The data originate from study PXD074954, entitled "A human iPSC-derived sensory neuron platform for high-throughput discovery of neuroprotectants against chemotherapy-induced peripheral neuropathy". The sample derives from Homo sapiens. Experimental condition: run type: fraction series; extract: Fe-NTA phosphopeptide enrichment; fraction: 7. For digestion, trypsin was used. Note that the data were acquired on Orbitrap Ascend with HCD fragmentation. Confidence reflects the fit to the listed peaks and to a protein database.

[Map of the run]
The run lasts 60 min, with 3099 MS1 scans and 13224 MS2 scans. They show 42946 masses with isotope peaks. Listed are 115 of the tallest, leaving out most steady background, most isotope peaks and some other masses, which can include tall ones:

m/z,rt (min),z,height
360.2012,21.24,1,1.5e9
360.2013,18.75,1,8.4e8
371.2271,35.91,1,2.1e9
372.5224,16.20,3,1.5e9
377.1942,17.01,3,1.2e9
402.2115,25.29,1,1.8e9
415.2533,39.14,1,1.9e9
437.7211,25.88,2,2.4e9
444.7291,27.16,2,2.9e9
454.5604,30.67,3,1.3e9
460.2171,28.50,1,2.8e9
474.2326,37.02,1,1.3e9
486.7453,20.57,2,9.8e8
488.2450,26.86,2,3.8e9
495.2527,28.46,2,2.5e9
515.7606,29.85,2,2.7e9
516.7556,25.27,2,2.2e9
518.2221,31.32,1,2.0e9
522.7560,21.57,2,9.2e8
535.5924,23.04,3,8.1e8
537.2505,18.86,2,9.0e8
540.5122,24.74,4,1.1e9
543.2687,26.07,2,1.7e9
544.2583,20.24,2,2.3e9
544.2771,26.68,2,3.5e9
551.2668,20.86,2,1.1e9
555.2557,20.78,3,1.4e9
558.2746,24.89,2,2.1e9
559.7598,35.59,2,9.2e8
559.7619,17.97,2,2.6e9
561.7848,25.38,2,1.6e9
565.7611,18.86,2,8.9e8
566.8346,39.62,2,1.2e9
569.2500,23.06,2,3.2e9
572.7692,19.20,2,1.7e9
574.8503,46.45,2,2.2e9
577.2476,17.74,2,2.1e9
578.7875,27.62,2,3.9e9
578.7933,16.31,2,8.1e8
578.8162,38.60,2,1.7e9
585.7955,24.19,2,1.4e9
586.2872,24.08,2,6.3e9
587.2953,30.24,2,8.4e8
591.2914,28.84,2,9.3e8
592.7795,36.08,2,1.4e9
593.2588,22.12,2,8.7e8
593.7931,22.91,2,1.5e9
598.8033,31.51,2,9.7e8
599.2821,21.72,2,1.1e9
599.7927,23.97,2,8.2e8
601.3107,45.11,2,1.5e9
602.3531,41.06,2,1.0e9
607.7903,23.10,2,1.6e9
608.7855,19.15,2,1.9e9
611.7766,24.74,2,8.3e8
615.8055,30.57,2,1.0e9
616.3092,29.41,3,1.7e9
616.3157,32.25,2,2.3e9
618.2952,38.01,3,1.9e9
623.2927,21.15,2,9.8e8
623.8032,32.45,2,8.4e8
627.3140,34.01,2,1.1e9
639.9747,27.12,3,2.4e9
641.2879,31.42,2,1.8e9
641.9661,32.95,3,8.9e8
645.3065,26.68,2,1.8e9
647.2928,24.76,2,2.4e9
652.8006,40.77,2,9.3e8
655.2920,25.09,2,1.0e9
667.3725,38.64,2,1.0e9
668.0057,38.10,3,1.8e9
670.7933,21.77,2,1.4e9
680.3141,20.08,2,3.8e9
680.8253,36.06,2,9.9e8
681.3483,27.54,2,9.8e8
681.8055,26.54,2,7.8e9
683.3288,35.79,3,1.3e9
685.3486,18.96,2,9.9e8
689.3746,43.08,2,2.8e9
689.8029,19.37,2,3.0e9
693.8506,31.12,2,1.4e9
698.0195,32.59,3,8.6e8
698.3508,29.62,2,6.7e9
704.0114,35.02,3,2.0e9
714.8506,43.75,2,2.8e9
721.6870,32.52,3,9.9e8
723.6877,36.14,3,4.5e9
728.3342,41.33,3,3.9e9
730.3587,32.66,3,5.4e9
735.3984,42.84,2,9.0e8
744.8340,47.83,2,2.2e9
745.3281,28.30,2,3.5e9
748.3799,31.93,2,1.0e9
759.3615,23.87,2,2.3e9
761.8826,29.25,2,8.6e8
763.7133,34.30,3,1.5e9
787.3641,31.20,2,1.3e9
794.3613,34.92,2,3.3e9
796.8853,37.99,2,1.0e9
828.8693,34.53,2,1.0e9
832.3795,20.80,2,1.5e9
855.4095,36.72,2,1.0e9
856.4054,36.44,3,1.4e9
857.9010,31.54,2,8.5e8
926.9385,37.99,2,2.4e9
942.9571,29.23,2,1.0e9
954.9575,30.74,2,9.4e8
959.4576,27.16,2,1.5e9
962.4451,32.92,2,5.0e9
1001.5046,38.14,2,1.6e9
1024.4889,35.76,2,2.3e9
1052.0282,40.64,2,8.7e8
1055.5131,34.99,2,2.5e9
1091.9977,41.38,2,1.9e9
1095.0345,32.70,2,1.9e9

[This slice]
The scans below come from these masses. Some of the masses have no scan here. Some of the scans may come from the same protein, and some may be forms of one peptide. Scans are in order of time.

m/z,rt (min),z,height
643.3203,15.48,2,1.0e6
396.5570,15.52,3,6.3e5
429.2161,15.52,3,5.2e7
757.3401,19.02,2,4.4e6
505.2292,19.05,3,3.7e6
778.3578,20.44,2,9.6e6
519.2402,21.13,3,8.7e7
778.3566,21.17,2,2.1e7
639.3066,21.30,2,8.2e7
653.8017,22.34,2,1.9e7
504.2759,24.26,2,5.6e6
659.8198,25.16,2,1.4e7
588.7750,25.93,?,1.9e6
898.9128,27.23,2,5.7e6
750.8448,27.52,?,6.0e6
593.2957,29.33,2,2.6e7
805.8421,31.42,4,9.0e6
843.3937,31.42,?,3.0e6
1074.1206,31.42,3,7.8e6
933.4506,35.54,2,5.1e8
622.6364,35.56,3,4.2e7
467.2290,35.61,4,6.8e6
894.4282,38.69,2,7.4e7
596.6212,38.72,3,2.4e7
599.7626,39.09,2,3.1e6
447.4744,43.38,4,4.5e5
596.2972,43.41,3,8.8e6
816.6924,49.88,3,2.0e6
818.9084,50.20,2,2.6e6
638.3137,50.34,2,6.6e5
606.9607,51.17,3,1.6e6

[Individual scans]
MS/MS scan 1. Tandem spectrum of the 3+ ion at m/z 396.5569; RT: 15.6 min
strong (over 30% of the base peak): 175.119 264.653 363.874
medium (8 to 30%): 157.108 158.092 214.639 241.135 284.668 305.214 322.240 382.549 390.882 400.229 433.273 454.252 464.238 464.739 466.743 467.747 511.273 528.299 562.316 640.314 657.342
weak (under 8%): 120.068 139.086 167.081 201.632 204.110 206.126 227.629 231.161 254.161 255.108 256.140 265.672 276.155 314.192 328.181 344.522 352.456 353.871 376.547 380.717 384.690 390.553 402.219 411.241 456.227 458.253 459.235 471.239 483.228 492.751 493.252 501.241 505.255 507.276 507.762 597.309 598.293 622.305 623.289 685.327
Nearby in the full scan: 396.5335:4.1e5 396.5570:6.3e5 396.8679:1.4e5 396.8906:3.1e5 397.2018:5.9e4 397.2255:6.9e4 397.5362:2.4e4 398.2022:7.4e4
Sequence: (tmtpro)-RSPDRD(-h2o)R
Confidence in the match: 70%
Next best: (tmtpro)-RS(-h2o)PDRDR (confidence 5%)
Same sequence; the site is what is uncertain.
From: SR-related and CTD-associated factor 4 (SCAF4, O95104), if the peptide is right
Peak labels (top candidate): y1 at 175.119, y5 at 640.314, b1^2 at 231.161, b4^2 at 380.717, b6^2 at 507.276, y1-H2O at 157.108, y1-NH3 at 158.092, y2-NH3 at 255.108, y5-H2O at 622.305, y5-NH3 at 623.289, b2-H2O^2 at 265.672, precursor-H2O^3 at 390.553, precursor-NH3^3 at 390.882, whole tag at 305.214

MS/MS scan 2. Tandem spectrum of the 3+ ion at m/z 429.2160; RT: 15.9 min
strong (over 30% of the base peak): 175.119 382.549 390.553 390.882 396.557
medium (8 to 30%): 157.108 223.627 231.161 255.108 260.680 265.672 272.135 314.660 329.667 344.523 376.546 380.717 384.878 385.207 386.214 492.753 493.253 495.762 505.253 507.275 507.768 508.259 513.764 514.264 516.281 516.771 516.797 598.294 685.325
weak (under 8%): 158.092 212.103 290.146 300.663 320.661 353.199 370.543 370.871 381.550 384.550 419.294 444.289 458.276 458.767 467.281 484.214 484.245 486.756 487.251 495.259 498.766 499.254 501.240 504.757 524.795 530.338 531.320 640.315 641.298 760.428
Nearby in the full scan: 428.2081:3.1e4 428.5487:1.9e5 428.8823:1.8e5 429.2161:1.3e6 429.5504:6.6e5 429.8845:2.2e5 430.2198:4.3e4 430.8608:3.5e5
Sequence: (tmtpro)-RS(ph)PDRDR
Confidence in the match: 99%
From: SR-related and CTD-associated factor 4 (SCAF4, O95104)
Peak labels: y1 at 175.119, y2 at 290.146, y3^2 at 223.627, y5^2 at 329.667, b1^2 at 231.161, b2^2 at 314.660, y1-H2O at 157.108, y1-NH3 at 158.092, y2-H2O at 272.135, y5-H2O at 640.315, y5-NH3 at 641.298, y5-H2O^2 at 320.661, b2-H3PO4 at 530.338, b2-H3PO4^2 at 265.672, b6-H3PO4^2 at 507.275, precursor-H3PO4^3 at 396.557, int PDRD at 484.214

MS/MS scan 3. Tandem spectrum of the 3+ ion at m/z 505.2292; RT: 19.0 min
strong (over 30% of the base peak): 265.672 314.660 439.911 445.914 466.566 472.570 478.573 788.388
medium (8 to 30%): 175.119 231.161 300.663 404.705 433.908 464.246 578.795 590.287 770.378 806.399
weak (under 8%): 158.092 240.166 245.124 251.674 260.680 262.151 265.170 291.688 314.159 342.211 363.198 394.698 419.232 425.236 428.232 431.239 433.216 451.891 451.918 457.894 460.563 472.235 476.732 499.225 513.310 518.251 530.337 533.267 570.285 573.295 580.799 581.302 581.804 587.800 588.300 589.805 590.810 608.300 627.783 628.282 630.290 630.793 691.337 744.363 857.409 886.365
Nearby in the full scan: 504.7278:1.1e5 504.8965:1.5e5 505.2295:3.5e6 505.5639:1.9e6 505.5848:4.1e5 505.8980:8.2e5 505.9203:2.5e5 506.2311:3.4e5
Sequence: (tmtpro)-RS(ph)PT(ph)GSTTSR
Confidence in the match: 85%
Next best: (tmtpro)-RS(ph)PTGS(ph)TTSR (confidence 10%)
Same sequence; the site is what is uncertain.
From: CLIP-associating protein 1 (CLASP1, Q7Z460)
Peak labels (top candidate): y1 at 175.119, y2 at 262.151, y3 at 363.198, y4 at 464.246, y6 at 608.300, y8 at 886.365, b1^2 at 231.161, b2^2 at 314.660, y1-NH3 at 158.092, y2-NH3 at 245.124, y5-H2O at 533.267, y6-H2O at 590.287, y7-H3PO4 at 691.337, y8-H3PO4 at 788.388, y8-H3PO4^2 at 394.698, b2-H3PO4 at 530.337, b2-H3PO4^2 at 265.672, b4-H3PO4^2 at 404.705, b5-H3PO4^2 at 433.216, b6-H3PO4^2 at 476.732, precursor-H3PO4^3 at 472.570, precursor-H2O^3 at 499.225

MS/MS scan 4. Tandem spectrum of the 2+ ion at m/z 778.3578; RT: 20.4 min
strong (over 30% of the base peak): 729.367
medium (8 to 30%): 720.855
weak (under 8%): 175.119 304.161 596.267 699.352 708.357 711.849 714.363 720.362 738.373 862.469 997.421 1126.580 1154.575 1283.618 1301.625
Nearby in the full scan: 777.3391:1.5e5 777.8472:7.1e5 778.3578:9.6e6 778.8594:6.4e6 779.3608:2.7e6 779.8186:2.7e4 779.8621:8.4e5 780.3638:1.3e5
Sequence: (tmtpro)-RS(ph)STGSYEER
Confidence in the match: 30%
Next best: (tmtpro)-RSSTGS(ph)YEER (confidence 25%); (tmtpro)-RSS(ph)TGSYEER (confidence 20%); (tmtpro)-RSST(ph)GSYEER (confidence 15%)
Same sequence; the site is what is uncertain.
From: Fasciculation and elongation protein zeta-2 (FEZ2, Q9UHY8)
Peak labels (top candidate): y1 at 175.119, y2 at 304.161, y4 at 596.267, y9-H3PO4 at 997.421, b6-H3PO4 at 862.469, b8-H3PO4 at 1154.575, b9-H3PO4 at 1283.618, precursor-H3PO4^2 at 729.367

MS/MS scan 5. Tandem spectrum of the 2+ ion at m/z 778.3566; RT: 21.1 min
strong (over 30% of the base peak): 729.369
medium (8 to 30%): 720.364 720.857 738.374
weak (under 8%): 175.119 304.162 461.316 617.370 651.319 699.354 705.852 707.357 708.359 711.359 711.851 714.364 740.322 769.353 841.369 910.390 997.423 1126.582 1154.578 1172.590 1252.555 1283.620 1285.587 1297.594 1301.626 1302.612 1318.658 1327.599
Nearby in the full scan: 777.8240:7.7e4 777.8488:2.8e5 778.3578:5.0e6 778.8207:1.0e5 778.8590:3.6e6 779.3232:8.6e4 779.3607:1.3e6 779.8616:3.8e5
Sequence: (tmtpro)-RSS(ph)TGSYEER
Confidence in the match: 75%
Next best: (tmtpro)-RS(ph)STGSYEER (confidence 20%)
Same sequence; the site is what is uncertain.
From: Fasciculation and elongation protein zeta-2 (FEZ2, Q9UHY8)
Peak labels (top candidate): y1 at 175.119, y2 at 304.162, y6 at 740.322, y7 at 841.369, b1 at 461.316, b8 at 1252.555, y8-H3PO4 at 910.390, y9-H3PO4 at 997.423, b3-H3PO4 at 617.370, b8-H3PO4 at 1154.578, b9-H3PO4 at 1283.620, precursor-H3PO4^2 at 729.369, precursor-H2O^2 at 769.353

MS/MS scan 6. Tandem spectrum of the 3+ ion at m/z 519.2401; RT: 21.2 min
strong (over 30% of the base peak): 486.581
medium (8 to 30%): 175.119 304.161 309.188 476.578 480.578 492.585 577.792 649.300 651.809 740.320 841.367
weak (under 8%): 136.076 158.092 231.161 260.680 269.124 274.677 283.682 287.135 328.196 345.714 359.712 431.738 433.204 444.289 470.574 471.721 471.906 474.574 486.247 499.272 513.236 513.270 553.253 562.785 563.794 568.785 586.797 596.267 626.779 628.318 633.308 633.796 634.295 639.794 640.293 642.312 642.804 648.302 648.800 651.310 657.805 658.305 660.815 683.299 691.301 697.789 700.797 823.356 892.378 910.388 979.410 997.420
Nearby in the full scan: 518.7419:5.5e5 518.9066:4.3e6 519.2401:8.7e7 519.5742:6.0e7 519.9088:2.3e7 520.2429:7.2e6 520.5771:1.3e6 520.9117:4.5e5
Sequence: (tmtpro)-RSS(ph)TGSYEER
Confidence in the match: 90%
Next best: (tmtpro)-RS(ph)STGSYEER (confidence 10%)
Same sequence; the site is what is uncertain.
From: Fasciculation and elongation protein zeta-2 (FEZ2, Q9UHY8)
Peak labels (top candidate): y1 at 175.119, y2 at 304.161, y3 at 433.204, y4 at 596.267, y5 at 683.299, y6 at 740.320, y7 at 841.367, b1^2 at 231.161, b2^2 at 274.677, b8^2 at 626.779, b9^2 at 691.301, y1-NH3 at 158.092, y2-NH3 at 287.135, y7-H2O at 823.356, y8-H3PO4 at 910.388, y9-H3PO4 at 997.420, b3-H3PO4^2 at 309.188, b4-H3PO4^2 at 359.712, b6-H3PO4^2 at 431.738, b6-H2O^2 at 471.721, b7-H3PO4^2 at 513.270, b7-H2O^2 at 553.253, b8-H3PO4^2 at 577.792, b9-H3PO4^2 at 642.312, precursor-H3PO4^3 at 486.581, precursor-H2O^3 at 513.236, Y immonium at 136.076

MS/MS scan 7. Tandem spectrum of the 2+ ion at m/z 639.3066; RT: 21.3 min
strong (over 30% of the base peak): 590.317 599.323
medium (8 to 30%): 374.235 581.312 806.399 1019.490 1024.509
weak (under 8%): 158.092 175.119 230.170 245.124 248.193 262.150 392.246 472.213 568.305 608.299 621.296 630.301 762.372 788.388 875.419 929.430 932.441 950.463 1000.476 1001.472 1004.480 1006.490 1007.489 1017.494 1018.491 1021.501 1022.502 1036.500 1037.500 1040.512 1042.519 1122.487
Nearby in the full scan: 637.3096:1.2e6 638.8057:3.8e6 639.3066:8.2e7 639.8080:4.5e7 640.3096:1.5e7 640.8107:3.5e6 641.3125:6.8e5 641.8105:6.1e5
Relative to scan 3, the neutral mass is about 236.07 Da lighter. Recurring here: that scan's y1, y2 and y6.
Sequence: (tmtpro)-S(ph)PTGSTTSR
Confidence in the match: 99%
From: CLIP-associating protein 1 (CLASP1, Q7Z460)
Peak labels: y1 at 175.119, y2 at 262.150, y6 at 608.299, y8 at 806.399, b1 at 472.213, y1-NH3 at 158.092, y2-NH3 at 245.124, y8-H2O at 788.388, precursor-H3PO4^2 at 590.317, precursor-H2O^2 at 630.301

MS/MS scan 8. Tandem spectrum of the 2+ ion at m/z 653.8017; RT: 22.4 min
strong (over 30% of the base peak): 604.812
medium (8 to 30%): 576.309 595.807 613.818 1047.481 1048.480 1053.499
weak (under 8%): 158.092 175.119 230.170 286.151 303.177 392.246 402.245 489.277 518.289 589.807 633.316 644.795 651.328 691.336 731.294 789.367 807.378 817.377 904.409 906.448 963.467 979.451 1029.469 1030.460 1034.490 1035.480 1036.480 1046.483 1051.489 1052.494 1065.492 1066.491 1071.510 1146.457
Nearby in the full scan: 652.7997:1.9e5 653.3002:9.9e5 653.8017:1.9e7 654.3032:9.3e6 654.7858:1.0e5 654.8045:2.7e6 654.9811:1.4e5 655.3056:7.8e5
Sequence: (tmtpro)-SGS(ph)DSSVGAR
Confidence in the match: 95%
From: Dual E2 ubiquitin-conjugating enzyme/E3 ubiquitin-protein ligase BIRC6 (BIRC6, Q9NR09)
Peak labels: y1 at 175.119, y3 at 303.177, y4 at 402.245, y5 at 489.277, y6 at 576.309, y7 at 691.336, b1 at 392.246, b4 at 731.294, y1-NH3 at 158.092, y3-NH3 at 286.151, y9-H3PO4 at 817.377, b3-H3PO4 at 518.289, b4-H3PO4 at 633.316, b6-H3PO4 at 807.378, b7-H3PO4 at 906.448, b8-H3PO4 at 963.467, precursor-H3PO4^2 at 604.812, precursor-H2O^2 at 644.795

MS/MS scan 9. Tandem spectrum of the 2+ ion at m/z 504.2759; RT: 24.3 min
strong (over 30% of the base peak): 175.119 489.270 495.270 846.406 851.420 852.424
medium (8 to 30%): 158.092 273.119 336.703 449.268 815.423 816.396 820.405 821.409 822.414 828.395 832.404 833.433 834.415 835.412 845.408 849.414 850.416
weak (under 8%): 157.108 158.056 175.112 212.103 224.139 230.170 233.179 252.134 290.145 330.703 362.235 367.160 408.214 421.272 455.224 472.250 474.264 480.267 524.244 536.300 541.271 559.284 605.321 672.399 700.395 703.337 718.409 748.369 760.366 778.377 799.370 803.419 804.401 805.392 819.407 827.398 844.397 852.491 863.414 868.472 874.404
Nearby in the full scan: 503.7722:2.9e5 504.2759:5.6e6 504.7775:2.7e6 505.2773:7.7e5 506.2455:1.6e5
Sequence: (tmtpro)-GSSS(-h2o)LDR
Confidence in the match: 85%
From: Dual E2 ubiquitin-conjugating enzyme/E3 ubiquitin-protein ligase BIRC6 (BIRC6, Q9NR09)
Peak labels: y1 at 175.119, y2 at 290.145, y4 at 472.250, y5 at 559.284, b1 at 362.235, b2 at 449.268, b3 at 536.300, b4 at 605.321, b5 at 718.409, b6 at 833.433, y1-H2O at 157.108, y1-NH3 at 158.092, y2-NH3 at 273.119, y4-NH3 at 455.224, y5-H2O at 541.271, b5-H2O at 700.395, b6-H2O at 815.423, a2 at 421.272, precursor-H2O^2 at 495.270

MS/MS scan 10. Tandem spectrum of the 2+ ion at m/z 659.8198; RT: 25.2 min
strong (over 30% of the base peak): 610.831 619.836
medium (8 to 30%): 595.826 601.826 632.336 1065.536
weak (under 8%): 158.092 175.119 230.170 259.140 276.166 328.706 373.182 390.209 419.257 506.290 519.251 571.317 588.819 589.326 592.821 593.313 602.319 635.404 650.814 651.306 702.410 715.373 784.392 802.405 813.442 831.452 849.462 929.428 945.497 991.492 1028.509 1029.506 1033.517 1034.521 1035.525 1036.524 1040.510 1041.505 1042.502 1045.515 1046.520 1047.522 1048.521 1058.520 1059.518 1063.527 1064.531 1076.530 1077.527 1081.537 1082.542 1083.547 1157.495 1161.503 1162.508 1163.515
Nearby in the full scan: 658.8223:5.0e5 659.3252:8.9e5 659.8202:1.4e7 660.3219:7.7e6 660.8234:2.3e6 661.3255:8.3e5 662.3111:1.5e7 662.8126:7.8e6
Sequence: (tmtpro)-NST(ph)IENTR
Confidence in the match: 98%
From: Mothers against decapentaplegic homolog 5 (SMAD5, Q99717) (or a close relative)
Peak labels: y1 at 175.119, y2 at 276.166, y3 at 390.209, y4 at 519.251, y5 at 632.336, b1 at 419.257, b2 at 506.290, b5 at 929.428, y1-NH3 at 158.092, y2-NH3 at 259.140, y3-NH3 at 373.182, y6-H3PO4 at 715.373, y7-H3PO4 at 802.405, b3-H3PO4 at 589.326, b4-H3PO4 at 702.410, b5-H3PO4 at 831.452, b6-H3PO4 at 945.497, precursor-H3PO4^2 at 610.831, precursor-H2O^2 at 650.814, precursor-NH3^2 at 651.306

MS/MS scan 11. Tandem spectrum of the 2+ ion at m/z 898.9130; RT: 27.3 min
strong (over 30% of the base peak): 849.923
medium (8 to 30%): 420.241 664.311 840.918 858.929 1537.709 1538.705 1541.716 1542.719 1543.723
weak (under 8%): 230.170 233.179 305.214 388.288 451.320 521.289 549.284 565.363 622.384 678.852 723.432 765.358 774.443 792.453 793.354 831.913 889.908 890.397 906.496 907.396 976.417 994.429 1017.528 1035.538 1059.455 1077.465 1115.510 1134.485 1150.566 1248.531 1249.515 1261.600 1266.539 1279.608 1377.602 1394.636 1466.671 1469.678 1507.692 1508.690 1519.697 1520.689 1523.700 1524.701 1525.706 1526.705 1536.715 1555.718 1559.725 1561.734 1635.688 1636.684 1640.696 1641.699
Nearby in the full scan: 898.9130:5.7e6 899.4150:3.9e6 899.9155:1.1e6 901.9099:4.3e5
Sequence: (tmtpro)-DEDENS(ph)TGNK(tmtpro)
Confidence in the match: 90%
Next best: (tmtpro)-DEDENST(ph)GNK(tmtpro) (confidence 5%)
Same sequence; the site is what is uncertain.
From: SWI/SNF complex subunit SMARCC2 (SMARCC2, Q8TAQ2)
Peak labels (top candidate): y1 at 451.320, y2 at 565.363, y3 at 622.384, y4 at 723.432, b1 at 420.241, b2 at 549.284, b3 at 664.311, b4 at 793.354, b5 at 907.396, y5-H3PO4 at 792.453, y6-H3PO4 at 906.496, y7-H3PO4 at 1035.538, y7-H2O at 1115.510, y8-H3PO4 at 1150.566, y9-H3PO4 at 1279.608, b6-H3PO4 at 976.417, b7-H3PO4 at 1077.465, b8-H3PO4 at 1134.485, a2 at 521.289, a4 at 765.358, precursor-H3PO4^2 at 849.923, precursor-H2O^2 at 889.908, precursor-NH3^2 at 890.397, whole tag at 305.214

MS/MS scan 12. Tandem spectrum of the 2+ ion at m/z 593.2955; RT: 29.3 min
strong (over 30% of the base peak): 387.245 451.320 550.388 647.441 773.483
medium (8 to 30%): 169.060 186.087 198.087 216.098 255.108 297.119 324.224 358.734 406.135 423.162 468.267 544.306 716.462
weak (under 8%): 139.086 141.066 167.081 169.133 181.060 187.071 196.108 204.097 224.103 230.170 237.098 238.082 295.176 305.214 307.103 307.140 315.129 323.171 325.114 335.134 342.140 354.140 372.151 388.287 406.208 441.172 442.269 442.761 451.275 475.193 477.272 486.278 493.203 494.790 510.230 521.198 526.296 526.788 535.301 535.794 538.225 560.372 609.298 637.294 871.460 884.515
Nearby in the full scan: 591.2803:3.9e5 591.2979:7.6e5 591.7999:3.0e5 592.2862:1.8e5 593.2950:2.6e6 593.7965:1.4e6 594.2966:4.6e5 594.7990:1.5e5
Sequence: (ac)-GSQGS(ph)PVK(tmtpro)
Confidence in the match: 99%
From: Ras-related protein Rab-40C (RAB40C, Q96S21)
Peak labels: y1 at 451.320, y2 at 550.388, y3 at 647.441, y5 at 871.460, b2 at 187.071, b3 at 315.129, b4 at 372.151, y4-H3PO4 at 716.462, y4-H3PO4^2 at 358.734, y5-H3PO4 at 773.483, y5-H3PO4^2 at 387.245, y6-H3PO4^2 at 451.275, y7-H3PO4^2 at 494.790, b2-H2O at 169.060, b3-H2O at 297.119, b4-H2O at 354.140, b5-H3PO4 at 441.172, b6-H3PO4 at 538.225, b7-H3PO4 at 637.294, precursor-H3PO4^2 at 544.306, int QG at 186.087, int SQ-H2O at 198.087, int SQ at 216.098, whole tag at 305.214

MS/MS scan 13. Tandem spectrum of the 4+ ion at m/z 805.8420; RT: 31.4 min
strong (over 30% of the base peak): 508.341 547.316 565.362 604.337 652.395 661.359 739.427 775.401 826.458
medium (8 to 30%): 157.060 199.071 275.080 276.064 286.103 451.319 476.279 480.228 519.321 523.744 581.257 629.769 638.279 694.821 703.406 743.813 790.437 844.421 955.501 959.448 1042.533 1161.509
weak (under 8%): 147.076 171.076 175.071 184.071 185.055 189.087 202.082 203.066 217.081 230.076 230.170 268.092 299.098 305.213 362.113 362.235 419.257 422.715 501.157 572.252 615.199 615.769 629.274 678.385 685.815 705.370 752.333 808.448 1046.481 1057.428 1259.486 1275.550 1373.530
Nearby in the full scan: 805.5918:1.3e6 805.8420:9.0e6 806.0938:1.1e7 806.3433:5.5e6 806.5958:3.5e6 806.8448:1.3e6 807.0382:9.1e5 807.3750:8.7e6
Sequence: (tmtpro)-GGGAGGNS(ph)DSDNLDSTDC(cam)NSESSSGGK(tmtpro)
Confidence in the match: 99%
From: Ankyrin repeat and KH domain-containing protein 1 (ANKHD1, Q8IWZ3)
Peak labels: y1 at 451.319, y2 at 508.341, y3 at 565.362, y4 at 652.395, y5 at 739.427, y6 at 826.458, y7 at 955.501, y8 at 1042.533, b1 at 362.235, b2 at 419.257, b3 at 476.279, b4 at 547.316, b5 at 604.337, b6 at 661.359, b7 at 775.401, b9 at 1057.428, b11 at 1259.486, b12 at 1373.530, y6-H2O at 808.448, b8-H3PO4 at 844.421, b9-H3PO4 at 959.448, b10-H3PO4 at 1046.481, b11-H3PO4 at 1161.509, b12-H3PO4 at 1275.550, a4 at 519.321, int SS-CO at 147.076, int SS-H2O at 157.060, int ST-H2O at 171.076, int SS at 175.071, int NS-H2O at 184.071, int DS-H2O at 185.055, int ST at 189.087, int TD-H2O at 199.071, int NS at 202.082, int DS at 203.066, int TD at 217.081, int DN at 230.076, int C(cam)N at 275.080, int DC(cam) at 276.064, int C(cam)NS at 362.113, whole tag at 305.213

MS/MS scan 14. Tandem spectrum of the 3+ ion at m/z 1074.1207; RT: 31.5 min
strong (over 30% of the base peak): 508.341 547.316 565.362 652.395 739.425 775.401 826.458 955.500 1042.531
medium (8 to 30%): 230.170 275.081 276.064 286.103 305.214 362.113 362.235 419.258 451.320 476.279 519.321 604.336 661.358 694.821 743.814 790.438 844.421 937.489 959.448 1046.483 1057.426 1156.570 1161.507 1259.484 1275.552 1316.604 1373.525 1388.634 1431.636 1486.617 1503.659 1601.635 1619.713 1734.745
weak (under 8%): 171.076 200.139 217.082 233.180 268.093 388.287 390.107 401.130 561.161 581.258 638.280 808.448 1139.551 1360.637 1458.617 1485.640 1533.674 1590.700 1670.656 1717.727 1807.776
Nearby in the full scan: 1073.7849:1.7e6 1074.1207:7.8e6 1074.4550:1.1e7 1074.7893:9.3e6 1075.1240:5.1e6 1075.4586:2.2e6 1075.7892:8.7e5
Same neutral mass as scan 13, at another charge and at about the same time. Shared peaks include that scan's y1, y2, y3, y4, y5, y6, y7 and y8.
Sequence: (tmtpro)-GGGAGGNS(ph)DSDNLDSTDC(cam)NSESSSGGK(tmtpro)
Confidence in the match: 95%
From: Ankyrin repeat and KH domain-containing protein 1 (ANKHD1, Q8IWZ3)
Peak labels: y1 at 451.320, y2 at 508.341, y3 at 565.362, y4 at 652.395, y5 at 739.425, y6 at 826.458, y7 at 955.500, y8 at 1042.531, y9 at 1156.570, y10 at 1316.604, y11 at 1431.636, y13 at 1619.713, y14 at 1734.745, b1 at 362.235, b2 at 419.258, b3 at 476.279, b4 at 547.316, b5 at 604.336, b6 at 661.358, b7 at 775.401, b9 at 1057.426, b11 at 1259.484, b12 at 1373.525, b13 at 1486.617, b14 at 1601.635, y6-H2O at 808.448, y7-H2O at 937.489, y9-NH3 at 1139.551, y14-NH3 at 1717.727, b8-H3PO4 at 844.421, b9-H3PO4 at 959.448, b10-H3PO4 at 1046.483, b11-H3PO4 at 1161.507, b12-H3PO4 at 1275.552, b13-H3PO4 at 1388.634, b14-H3PO4 at 1503.659, b15-H3PO4 at 1590.700, b15-H2O at 1670.656, a4 at 519.321, a13 at 1458.617, int TD at 217.082, int C(cam)N at 275.081, int DC(cam) at 276.064, int C(cam)NS at 362.113, int DC(cam)N at 390.107, whole tag at 305.214

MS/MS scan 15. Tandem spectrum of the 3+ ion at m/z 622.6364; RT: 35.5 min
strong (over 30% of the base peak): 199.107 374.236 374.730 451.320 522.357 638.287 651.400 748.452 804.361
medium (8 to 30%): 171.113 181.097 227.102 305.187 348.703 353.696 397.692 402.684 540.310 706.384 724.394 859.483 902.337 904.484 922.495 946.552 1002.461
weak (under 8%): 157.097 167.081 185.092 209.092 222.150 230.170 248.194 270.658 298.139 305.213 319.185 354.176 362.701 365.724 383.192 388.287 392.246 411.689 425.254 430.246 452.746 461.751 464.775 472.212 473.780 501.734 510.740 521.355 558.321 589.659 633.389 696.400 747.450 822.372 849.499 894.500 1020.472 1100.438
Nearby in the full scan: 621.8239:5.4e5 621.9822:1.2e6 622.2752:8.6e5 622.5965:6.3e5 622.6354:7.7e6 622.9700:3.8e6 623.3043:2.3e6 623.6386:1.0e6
Sequence: (tmtpro)-S(ph)PS(ph)PSPTPEAK(tmtpro)
Confidence in the match: 90%
Next best: (tmtpro)-S(ph)PSPS(ph)PTPEAK(tmtpro) (confidence 10%)
Same sequence; the site is what is uncertain.
From: SWI/SNF complex subunit SMARCC2 (SMARCC2, Q8TAQ2)
Peak labels (top candidate): y1 at 451.320, y2 at 522.357, y3 at 651.400, y4 at 748.452, y4^2 at 374.730, y5 at 849.499, y5^2 at 425.254, y6 at 946.552, y6^2 at 473.780, b1 at 472.212, y3-H2O at 633.389, y4-H2O^2 at 365.724, y6-H2O^2 at 464.775, b3-H3PO4 at 638.287, b5-H3PO4 at 822.372, b5-H2O at 902.337, b7-H3PO4 at 1020.472, b7-H2O at 1100.438, int PS-CO at 157.097, int PS-H2O at 167.081, int PT-CO at 171.113, int PT-H2O at 181.097, int PS at 185.092, int PT at 199.107, int PE-H2O at 209.092, int PE at 227.102, int PEA at 298.139, int PSPT at 383.192, whole tag at 305.213

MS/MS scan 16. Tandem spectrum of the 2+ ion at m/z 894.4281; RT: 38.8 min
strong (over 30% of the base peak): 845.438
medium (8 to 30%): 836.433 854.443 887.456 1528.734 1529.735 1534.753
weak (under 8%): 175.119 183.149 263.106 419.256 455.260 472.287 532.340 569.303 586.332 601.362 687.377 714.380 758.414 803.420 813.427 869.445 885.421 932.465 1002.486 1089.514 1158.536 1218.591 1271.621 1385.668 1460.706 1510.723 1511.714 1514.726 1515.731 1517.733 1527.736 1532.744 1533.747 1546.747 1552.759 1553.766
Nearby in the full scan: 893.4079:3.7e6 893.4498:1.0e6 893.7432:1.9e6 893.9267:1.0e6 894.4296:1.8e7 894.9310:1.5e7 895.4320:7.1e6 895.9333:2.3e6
Sequence: (tmtpro)-NLS(ph)SDEATNPISR
Confidence in the match: 98%
From: FMR1-interacting protein NUFIP2 (NUFIP2, Q7Z417)
Peak labels: y1 at 175.119, y4 at 472.287, y5 at 586.332, y6 at 687.377, y7 at 758.414, y8 at 887.456, y9 at 1002.486, y10 at 1089.514, b1 at 419.256, b2 at 532.340, y4-NH3 at 455.260, y5-NH3 at 569.303, y8-H2O at 869.445, y11-H3PO4 at 1158.536, y12-H3PO4 at 1271.621, b3-H3PO4 at 601.362, b5-H3PO4 at 803.420, b6-H3PO4 at 932.465, b9-H3PO4 at 1218.591, precursor-H3PO4^2 at 845.438, precursor-H2O^2 at 885.421

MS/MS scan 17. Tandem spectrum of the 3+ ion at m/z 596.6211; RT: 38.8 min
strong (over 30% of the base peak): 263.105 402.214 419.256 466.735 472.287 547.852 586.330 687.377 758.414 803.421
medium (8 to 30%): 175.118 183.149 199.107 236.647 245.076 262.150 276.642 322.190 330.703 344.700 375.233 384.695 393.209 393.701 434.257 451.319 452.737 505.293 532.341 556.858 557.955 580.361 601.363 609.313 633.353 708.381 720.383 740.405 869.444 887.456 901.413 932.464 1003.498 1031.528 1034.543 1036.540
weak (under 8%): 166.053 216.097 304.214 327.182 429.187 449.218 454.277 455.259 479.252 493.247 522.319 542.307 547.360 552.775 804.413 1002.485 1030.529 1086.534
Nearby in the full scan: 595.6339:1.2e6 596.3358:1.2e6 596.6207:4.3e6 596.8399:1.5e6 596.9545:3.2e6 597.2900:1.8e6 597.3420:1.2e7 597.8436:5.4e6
The same neutral mass as scan 16, in a different charge state and at about the same time. Recurring here: that scan's b2, y1, y4, y5, y6, y7, y8 and y9.
Sequence: (tmtpro)-NLS(ph)SDEATNPISR
Confidence in the match: 75%
Next best: (tmtpro)-NLSS(ph)DEATNPISR (confidence 25%)
Same sequence; the site is what is uncertain.
From: FMR1-interacting protein NUFIP2 (NUFIP2, Q7Z417)
Peak labels (top candidate): y1 at 175.118, y2 at 262.150, y3 at 375.233, y4 at 472.287, y4^2 at 236.647, y5 at 586.330, y6 at 687.377, y7 at 758.414, y8 at 887.456, y9 at 1002.485, b1 at 419.256, b2 at 532.341, y4-H2O at 454.277, y4-NH3 at 455.259, y7-H2O at 740.405, y8-H2O at 869.444, b3-H3PO4 at 601.363, b5-H3PO4 at 803.421, b6-H3PO4 at 932.464, b7-H3PO4 at 1003.498, int TN at 216.097, int DE at 245.076

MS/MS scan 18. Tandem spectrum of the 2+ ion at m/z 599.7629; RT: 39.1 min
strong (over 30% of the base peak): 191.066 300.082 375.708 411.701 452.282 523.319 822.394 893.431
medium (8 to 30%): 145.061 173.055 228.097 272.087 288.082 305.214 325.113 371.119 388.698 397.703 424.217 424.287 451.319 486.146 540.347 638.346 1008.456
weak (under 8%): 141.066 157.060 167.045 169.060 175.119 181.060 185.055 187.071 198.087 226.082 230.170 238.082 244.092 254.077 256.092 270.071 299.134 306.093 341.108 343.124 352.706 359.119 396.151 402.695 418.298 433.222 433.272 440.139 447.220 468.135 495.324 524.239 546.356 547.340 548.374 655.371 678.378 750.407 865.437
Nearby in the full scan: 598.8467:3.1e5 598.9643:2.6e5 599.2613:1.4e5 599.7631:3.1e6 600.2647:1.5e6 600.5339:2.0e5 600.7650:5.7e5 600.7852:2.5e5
Sequence: (tmtpro)-FADS(-h2o)DADGD
Confidence in the match: 85%
From: Semaphorin-4D (SEMA4D, Q92854)
Peak labels: y2 at 191.066, y3 at 306.093, b1 at 452.282, b2 at 523.319, b3 at 638.346, b5 at 822.394, b6 at 893.431, b7 at 1008.456, y2-H2O at 173.055, y3-H2O at 288.082, y4-H2O at 359.119, a1 at 424.287, a2 at 495.324, a6 at 865.437, int DS(-h2o)-CO at 157.060, int DS(-h2o)-H2O at 167.045, int DS(-h2o) at 185.055, int AD at 187.071, int ADS(-h2o)-H2O at 238.082, int ADG at 244.092, int ADS(-h2o) at 256.092, int DS(-h2o)D at 300.082, int ADS(-h2o)D at 371.119, whole tag at 305.214

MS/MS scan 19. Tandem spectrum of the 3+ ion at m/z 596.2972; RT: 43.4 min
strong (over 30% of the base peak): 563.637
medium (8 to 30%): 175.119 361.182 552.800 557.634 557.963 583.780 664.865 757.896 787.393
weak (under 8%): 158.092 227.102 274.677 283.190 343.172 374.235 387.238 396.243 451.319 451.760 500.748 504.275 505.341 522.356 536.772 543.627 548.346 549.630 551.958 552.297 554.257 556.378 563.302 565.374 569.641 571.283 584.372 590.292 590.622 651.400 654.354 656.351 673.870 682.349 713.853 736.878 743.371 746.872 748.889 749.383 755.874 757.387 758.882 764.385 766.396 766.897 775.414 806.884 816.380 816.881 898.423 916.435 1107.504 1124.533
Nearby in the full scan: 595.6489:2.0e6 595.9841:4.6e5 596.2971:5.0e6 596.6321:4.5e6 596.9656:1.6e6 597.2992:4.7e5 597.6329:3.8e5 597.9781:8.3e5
Sequence: (tmtpro)-SRS(ph)REPLTDADR
Confidence in the match: 95%
From: Immunoglobulin-like domain-containing receptor 2 (ILDR2, Q71H61)
Peak labels: y1 at 175.119, y3 at 361.182, y7 at 787.393, y8 at 916.435, y9^2 at 536.772, b2 at 548.346, b2^2 at 274.677, b5^2 at 500.748, b9^2 at 713.853, b11^2 at 806.884, y1-NH3 at 158.092, y3-H2O at 343.172, y8-H2O at 898.423, y10-H3PO4^2 at 571.283, b4-H3PO4^2 at 387.238, b5-H3PO4^2 at 451.760, b9-H3PO4^2 at 664.865, b11-H3PO4^2 at 757.896, precursor-H3PO4^3 at 563.637, precursor-H2O^3 at 590.292, precursor-NH3^3 at 590.622, int EP at 227.102

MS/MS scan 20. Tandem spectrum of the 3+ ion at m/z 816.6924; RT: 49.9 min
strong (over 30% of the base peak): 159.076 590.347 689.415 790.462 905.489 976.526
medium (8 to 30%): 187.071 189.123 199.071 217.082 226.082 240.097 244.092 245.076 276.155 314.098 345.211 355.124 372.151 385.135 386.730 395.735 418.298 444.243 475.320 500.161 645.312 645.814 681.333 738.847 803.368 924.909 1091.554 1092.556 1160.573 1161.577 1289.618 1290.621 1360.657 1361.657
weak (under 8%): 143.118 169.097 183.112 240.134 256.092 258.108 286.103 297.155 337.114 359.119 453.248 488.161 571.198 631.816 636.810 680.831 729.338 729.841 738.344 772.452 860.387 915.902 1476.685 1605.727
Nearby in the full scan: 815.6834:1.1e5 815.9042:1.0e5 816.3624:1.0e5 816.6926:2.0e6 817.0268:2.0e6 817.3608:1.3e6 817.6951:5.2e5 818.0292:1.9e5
Sequence: (tmtpro)-LGDVTDADS(ph)EADENEQVSAV
Confidence in the match: 99%
From: Rap guanine nucleotide exchange factor 6 (RAPGEF6, Q8TEU7)
Peak labels: y2 at 189.123, y3 at 276.155, b1 at 418.298, b2 at 475.320, b3 at 590.347, b4 at 689.415, b5 at 790.462, b6 at 905.489, b7 at 976.526, b8 at 1091.554, y7-NH3 at 729.338, b5-H2O at 772.452, b9-H3PO4 at 1160.573, b10-H3PO4 at 1289.618, b11-H3PO4 at 1360.657, int SA at 159.076, int DA at 187.071, int TD-H2O at 199.071, int TD at 217.082, int EN-H2O at 226.082, int EQ-H2O at 240.097, int EN at 244.092, int DE at 245.076, int EQ at 258.108, int DEN at 359.119, int NEQ at 372.151, int DENE at 488.161, b8 M+1 at 1092.556, b9-H3PO4 M+1 at 1161.577, b10-H3PO4 M+1 at 1290.621, b11-H3PO4 M+1 at 1361.657

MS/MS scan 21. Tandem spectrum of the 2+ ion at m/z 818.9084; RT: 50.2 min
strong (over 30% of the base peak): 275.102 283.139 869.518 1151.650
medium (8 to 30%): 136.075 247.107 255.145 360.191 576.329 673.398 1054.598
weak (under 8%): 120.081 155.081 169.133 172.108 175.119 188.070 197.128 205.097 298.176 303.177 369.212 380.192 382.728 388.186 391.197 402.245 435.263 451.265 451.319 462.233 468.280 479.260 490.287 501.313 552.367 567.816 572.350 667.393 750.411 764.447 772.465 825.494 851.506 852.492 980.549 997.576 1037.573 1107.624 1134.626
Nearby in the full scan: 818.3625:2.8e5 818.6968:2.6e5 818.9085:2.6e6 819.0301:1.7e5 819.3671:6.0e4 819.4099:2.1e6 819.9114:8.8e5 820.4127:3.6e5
Sequence: (ac)-S(ph)YIPGQPVTAVVQR
Confidence in the match: 99%
From: Tax1-binding protein 3 (TAX1BP3, O14907)
Peak labels: y1 at 175.119, y2 at 303.177, y3 at 402.245, y4 at 501.313, y5 at 572.350, y6 at 673.398, y7 at 772.465, y8 at 869.518, y8^2 at 435.263, y9 at 997.576, y10 at 1054.598, y11 at 1151.650, y11^2 at 576.329, y8-H2O at 851.506, y8-NH3 at 852.492, y9-NH3 at 980.549, y9-H2O^2 at 490.287, y10-NH3 at 1037.573, y11-NH3 at 1134.626, y11-NH3^2 at 567.816, b2-H3PO4 at 275.102, b3-H3PO4 at 388.186, int PG at 155.081, int PV-CO at 169.133, int PV at 197.128, int PGQ at 283.139, int PVT at 298.176, int PVTA at 369.212, int PGQP at 380.192, int PVTAV at 468.280, int PGQPV at 479.260, Y immonium at 136.075

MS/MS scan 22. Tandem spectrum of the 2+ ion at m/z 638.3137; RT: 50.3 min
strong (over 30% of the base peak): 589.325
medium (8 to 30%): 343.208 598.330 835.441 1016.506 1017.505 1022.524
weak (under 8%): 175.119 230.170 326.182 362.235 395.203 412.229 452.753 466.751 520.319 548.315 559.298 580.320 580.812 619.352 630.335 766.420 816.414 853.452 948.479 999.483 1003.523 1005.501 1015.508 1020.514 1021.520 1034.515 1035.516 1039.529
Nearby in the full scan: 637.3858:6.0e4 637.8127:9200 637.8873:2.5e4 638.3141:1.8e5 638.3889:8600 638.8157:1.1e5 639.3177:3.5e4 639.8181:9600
Sequence: (tmtpro)-GWAFS(ph)PAR
Confidence in the match: 99%
From: Immunoglobulin-like domain-containing receptor 2 (ILDR2, Q71H61)
Peak labels: y1 at 175.119, y3 at 343.208, b1 at 362.235, b2 at 548.315, b3 at 619.352, b4 at 766.420, y3-NH3 at 326.182, y4-H3PO4 at 412.229, y5-H3PO4 at 559.298, y6-H3PO4 at 630.335, y7-H3PO4 at 816.414, b5-H3PO4 at 835.441, b7-H3PO4 at 1003.523, a2 at 520.319, precursor-H3PO4^2 at 589.325

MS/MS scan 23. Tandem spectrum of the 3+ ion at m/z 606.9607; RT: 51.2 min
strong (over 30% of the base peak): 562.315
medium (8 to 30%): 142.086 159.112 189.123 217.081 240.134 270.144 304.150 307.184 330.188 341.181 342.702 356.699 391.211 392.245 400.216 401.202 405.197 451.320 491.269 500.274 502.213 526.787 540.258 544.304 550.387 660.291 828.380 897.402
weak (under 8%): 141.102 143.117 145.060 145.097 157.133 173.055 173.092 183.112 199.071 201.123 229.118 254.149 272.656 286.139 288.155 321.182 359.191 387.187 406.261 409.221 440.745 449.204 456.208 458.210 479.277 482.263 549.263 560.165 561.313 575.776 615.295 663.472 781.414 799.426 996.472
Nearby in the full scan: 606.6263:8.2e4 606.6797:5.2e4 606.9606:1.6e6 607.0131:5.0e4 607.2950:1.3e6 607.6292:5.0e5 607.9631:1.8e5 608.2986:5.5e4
Sequence: (tmtpro)-SST(ph)PASVTAIDTN(deam)GL
Confidence in the match: 55%
From: Protein CBFA2T2 (CBFA2T2, O43439), if the peptide is right
Peak labels: y2 at 189.123, y3 at 304.150, y4 at 405.197, b1 at 392.245, b2 at 479.277, b3 at 660.291, b5 at 828.380, y3-H2O at 286.139, y4-H2O at 387.187, y5-H2O at 502.213, y6-H2O at 615.295, b3-H3PO4 at 562.315, b6-H2O at 897.402, b7-H2O at 996.472, int SVT-H2O at 270.144, int SVT at 288.155, int ASVT at 359.191, int TAID at 401.202

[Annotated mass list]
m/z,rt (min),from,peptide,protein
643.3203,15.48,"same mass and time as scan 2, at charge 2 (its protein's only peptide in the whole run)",(tmtpro)-RS(ph)PDRDR,SCAF4 (rests on one peptide)
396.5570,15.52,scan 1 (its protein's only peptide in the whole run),(tmtpro)-RSPDRD(-h2o)R (uncertain),"SCAF4, if the peptide is right (rests on one peptide)"
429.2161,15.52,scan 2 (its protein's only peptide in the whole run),(tmtpro)-RS(ph)PDRDR,SCAF4 (rests on one peptide)
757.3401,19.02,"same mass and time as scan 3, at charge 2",(tmtpro)-RS(ph)PT(ph)GSTTSR (site uncertain),CLASP1
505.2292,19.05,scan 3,(tmtpro)-RS(ph)PT(ph)GSTTSR (site uncertain),CLASP1
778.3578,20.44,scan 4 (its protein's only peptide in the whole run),(tmtpro)-RS(ph)STGSYEER (site uncertain),FEZ2 (rests on one peptide)
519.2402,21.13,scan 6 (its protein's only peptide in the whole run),(tmtpro)-RSS(ph)TGSYEER (site uncertain),FEZ2 (rests on one peptide)
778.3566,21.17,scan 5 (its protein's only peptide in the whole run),(tmtpro)-RSS(ph)TGSYEER (site uncertain),FEZ2 (rests on one peptide)
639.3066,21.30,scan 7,(tmtpro)-S(ph)PTGSTTSR,CLASP1
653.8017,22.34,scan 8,(tmtpro)-SGS(ph)DSSVGAR,BIRC6
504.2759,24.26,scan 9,(tmtpro)-GSSS(-h2o)LDR,BIRC6
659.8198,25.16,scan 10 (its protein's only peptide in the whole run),(tmtpro)-NST(ph)IENTR,SMAD5 (or a close relative) (rests on one peptide)
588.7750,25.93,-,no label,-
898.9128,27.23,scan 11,(tmtpro)-DEDENS(ph)TGNK(tmtpro) (site uncertain),SMARCC2
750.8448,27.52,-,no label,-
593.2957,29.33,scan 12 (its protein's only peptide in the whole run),(ac)-GSQGS(ph)PVK(tmtpro),RAB40C (rests on one peptide)
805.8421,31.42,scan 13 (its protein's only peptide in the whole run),(tmtpro)-GGGAGGNS(ph)DSDNLDSTDC(cam)NSESSSGGK(tmtpro),ANKHD1 (rests on one peptide)
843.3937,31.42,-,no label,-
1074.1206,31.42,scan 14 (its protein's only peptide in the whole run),(tmtpro)-GGGAGGNS(ph)DSDNLDSTDC(cam)NSESSSGGK(tmtpro),ANKHD1 (rests on one peptide)
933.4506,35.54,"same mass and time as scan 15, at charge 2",(tmtpro)-S(ph)PS(ph)PSPTPEAK(tmtpro) (site uncertain),SMARCC2
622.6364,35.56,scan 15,(tmtpro)-S(ph)PS(ph)PSPTPEAK(tmtpro) (site uncertain),SMARCC2
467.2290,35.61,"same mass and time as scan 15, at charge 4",(tmtpro)-S(ph)PS(ph)PSPTPEAK(tmtpro) (site uncertain),SMARCC2
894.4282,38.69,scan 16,(tmtpro)-NLS(ph)SDEATNPISR,NUFIP2
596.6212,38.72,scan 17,(tmtpro)-NLS(ph)SDEATNPISR (site uncertain),NUFIP2
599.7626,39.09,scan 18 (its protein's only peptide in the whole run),(tmtpro)-FADS(-h2o)DADGD,SEMA4D (rests on one peptide)
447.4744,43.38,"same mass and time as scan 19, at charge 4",(tmtpro)-SRS(ph)REPLTDADR,ILDR2
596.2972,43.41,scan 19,(tmtpro)-SRS(ph)REPLTDADR,ILDR2
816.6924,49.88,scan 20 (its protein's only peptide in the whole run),(tmtpro)-LGDVTDADS(ph)EADENEQVSAV,RAPGEF6 (rests on one peptide)
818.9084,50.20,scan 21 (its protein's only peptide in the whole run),(ac)-S(ph)YIPGQPVTAVVQR,TAX1BP3 (rests on one peptide)
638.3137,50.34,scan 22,(tmtpro)-GWAFS(ph)PAR,ILDR2
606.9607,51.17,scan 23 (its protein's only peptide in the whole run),(tmtpro)-SST(ph)PASVTAIDTN(deam)GL (uncertain),"CBFA2T2, if the peptide is right (rests on one peptide)"

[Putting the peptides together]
- Scans 3 and 7: 2 peptides of CLIP-associating protein 1 (CLASP1, Q7Z460). These scans cover residues 571-580 of its 1538 residues.
- Scans 8 and 9: 2 peptides of Dual E2 ubiquitin-conjugating enzyme/E3 ubiquitin-protein ligase BIRC6 (BIRC6, Q9NR09). These scans cover residues 2219-2225 and 2881-2890 of its 4857 residues.
- Scans 11 and 15: 2 peptides of SWI/SNF complex subunit SMARCC2 (SMARCC2, Q8TAQ2). These scans cover residues 302-312 and 394-403 of its 1214 residues.
- Scans 19 and 22: 2 peptides of Immunoglobulin-like domain-containing receptor 2 (ILDR2, Q71H61). These scans cover residues 482-501 of its 639 residues.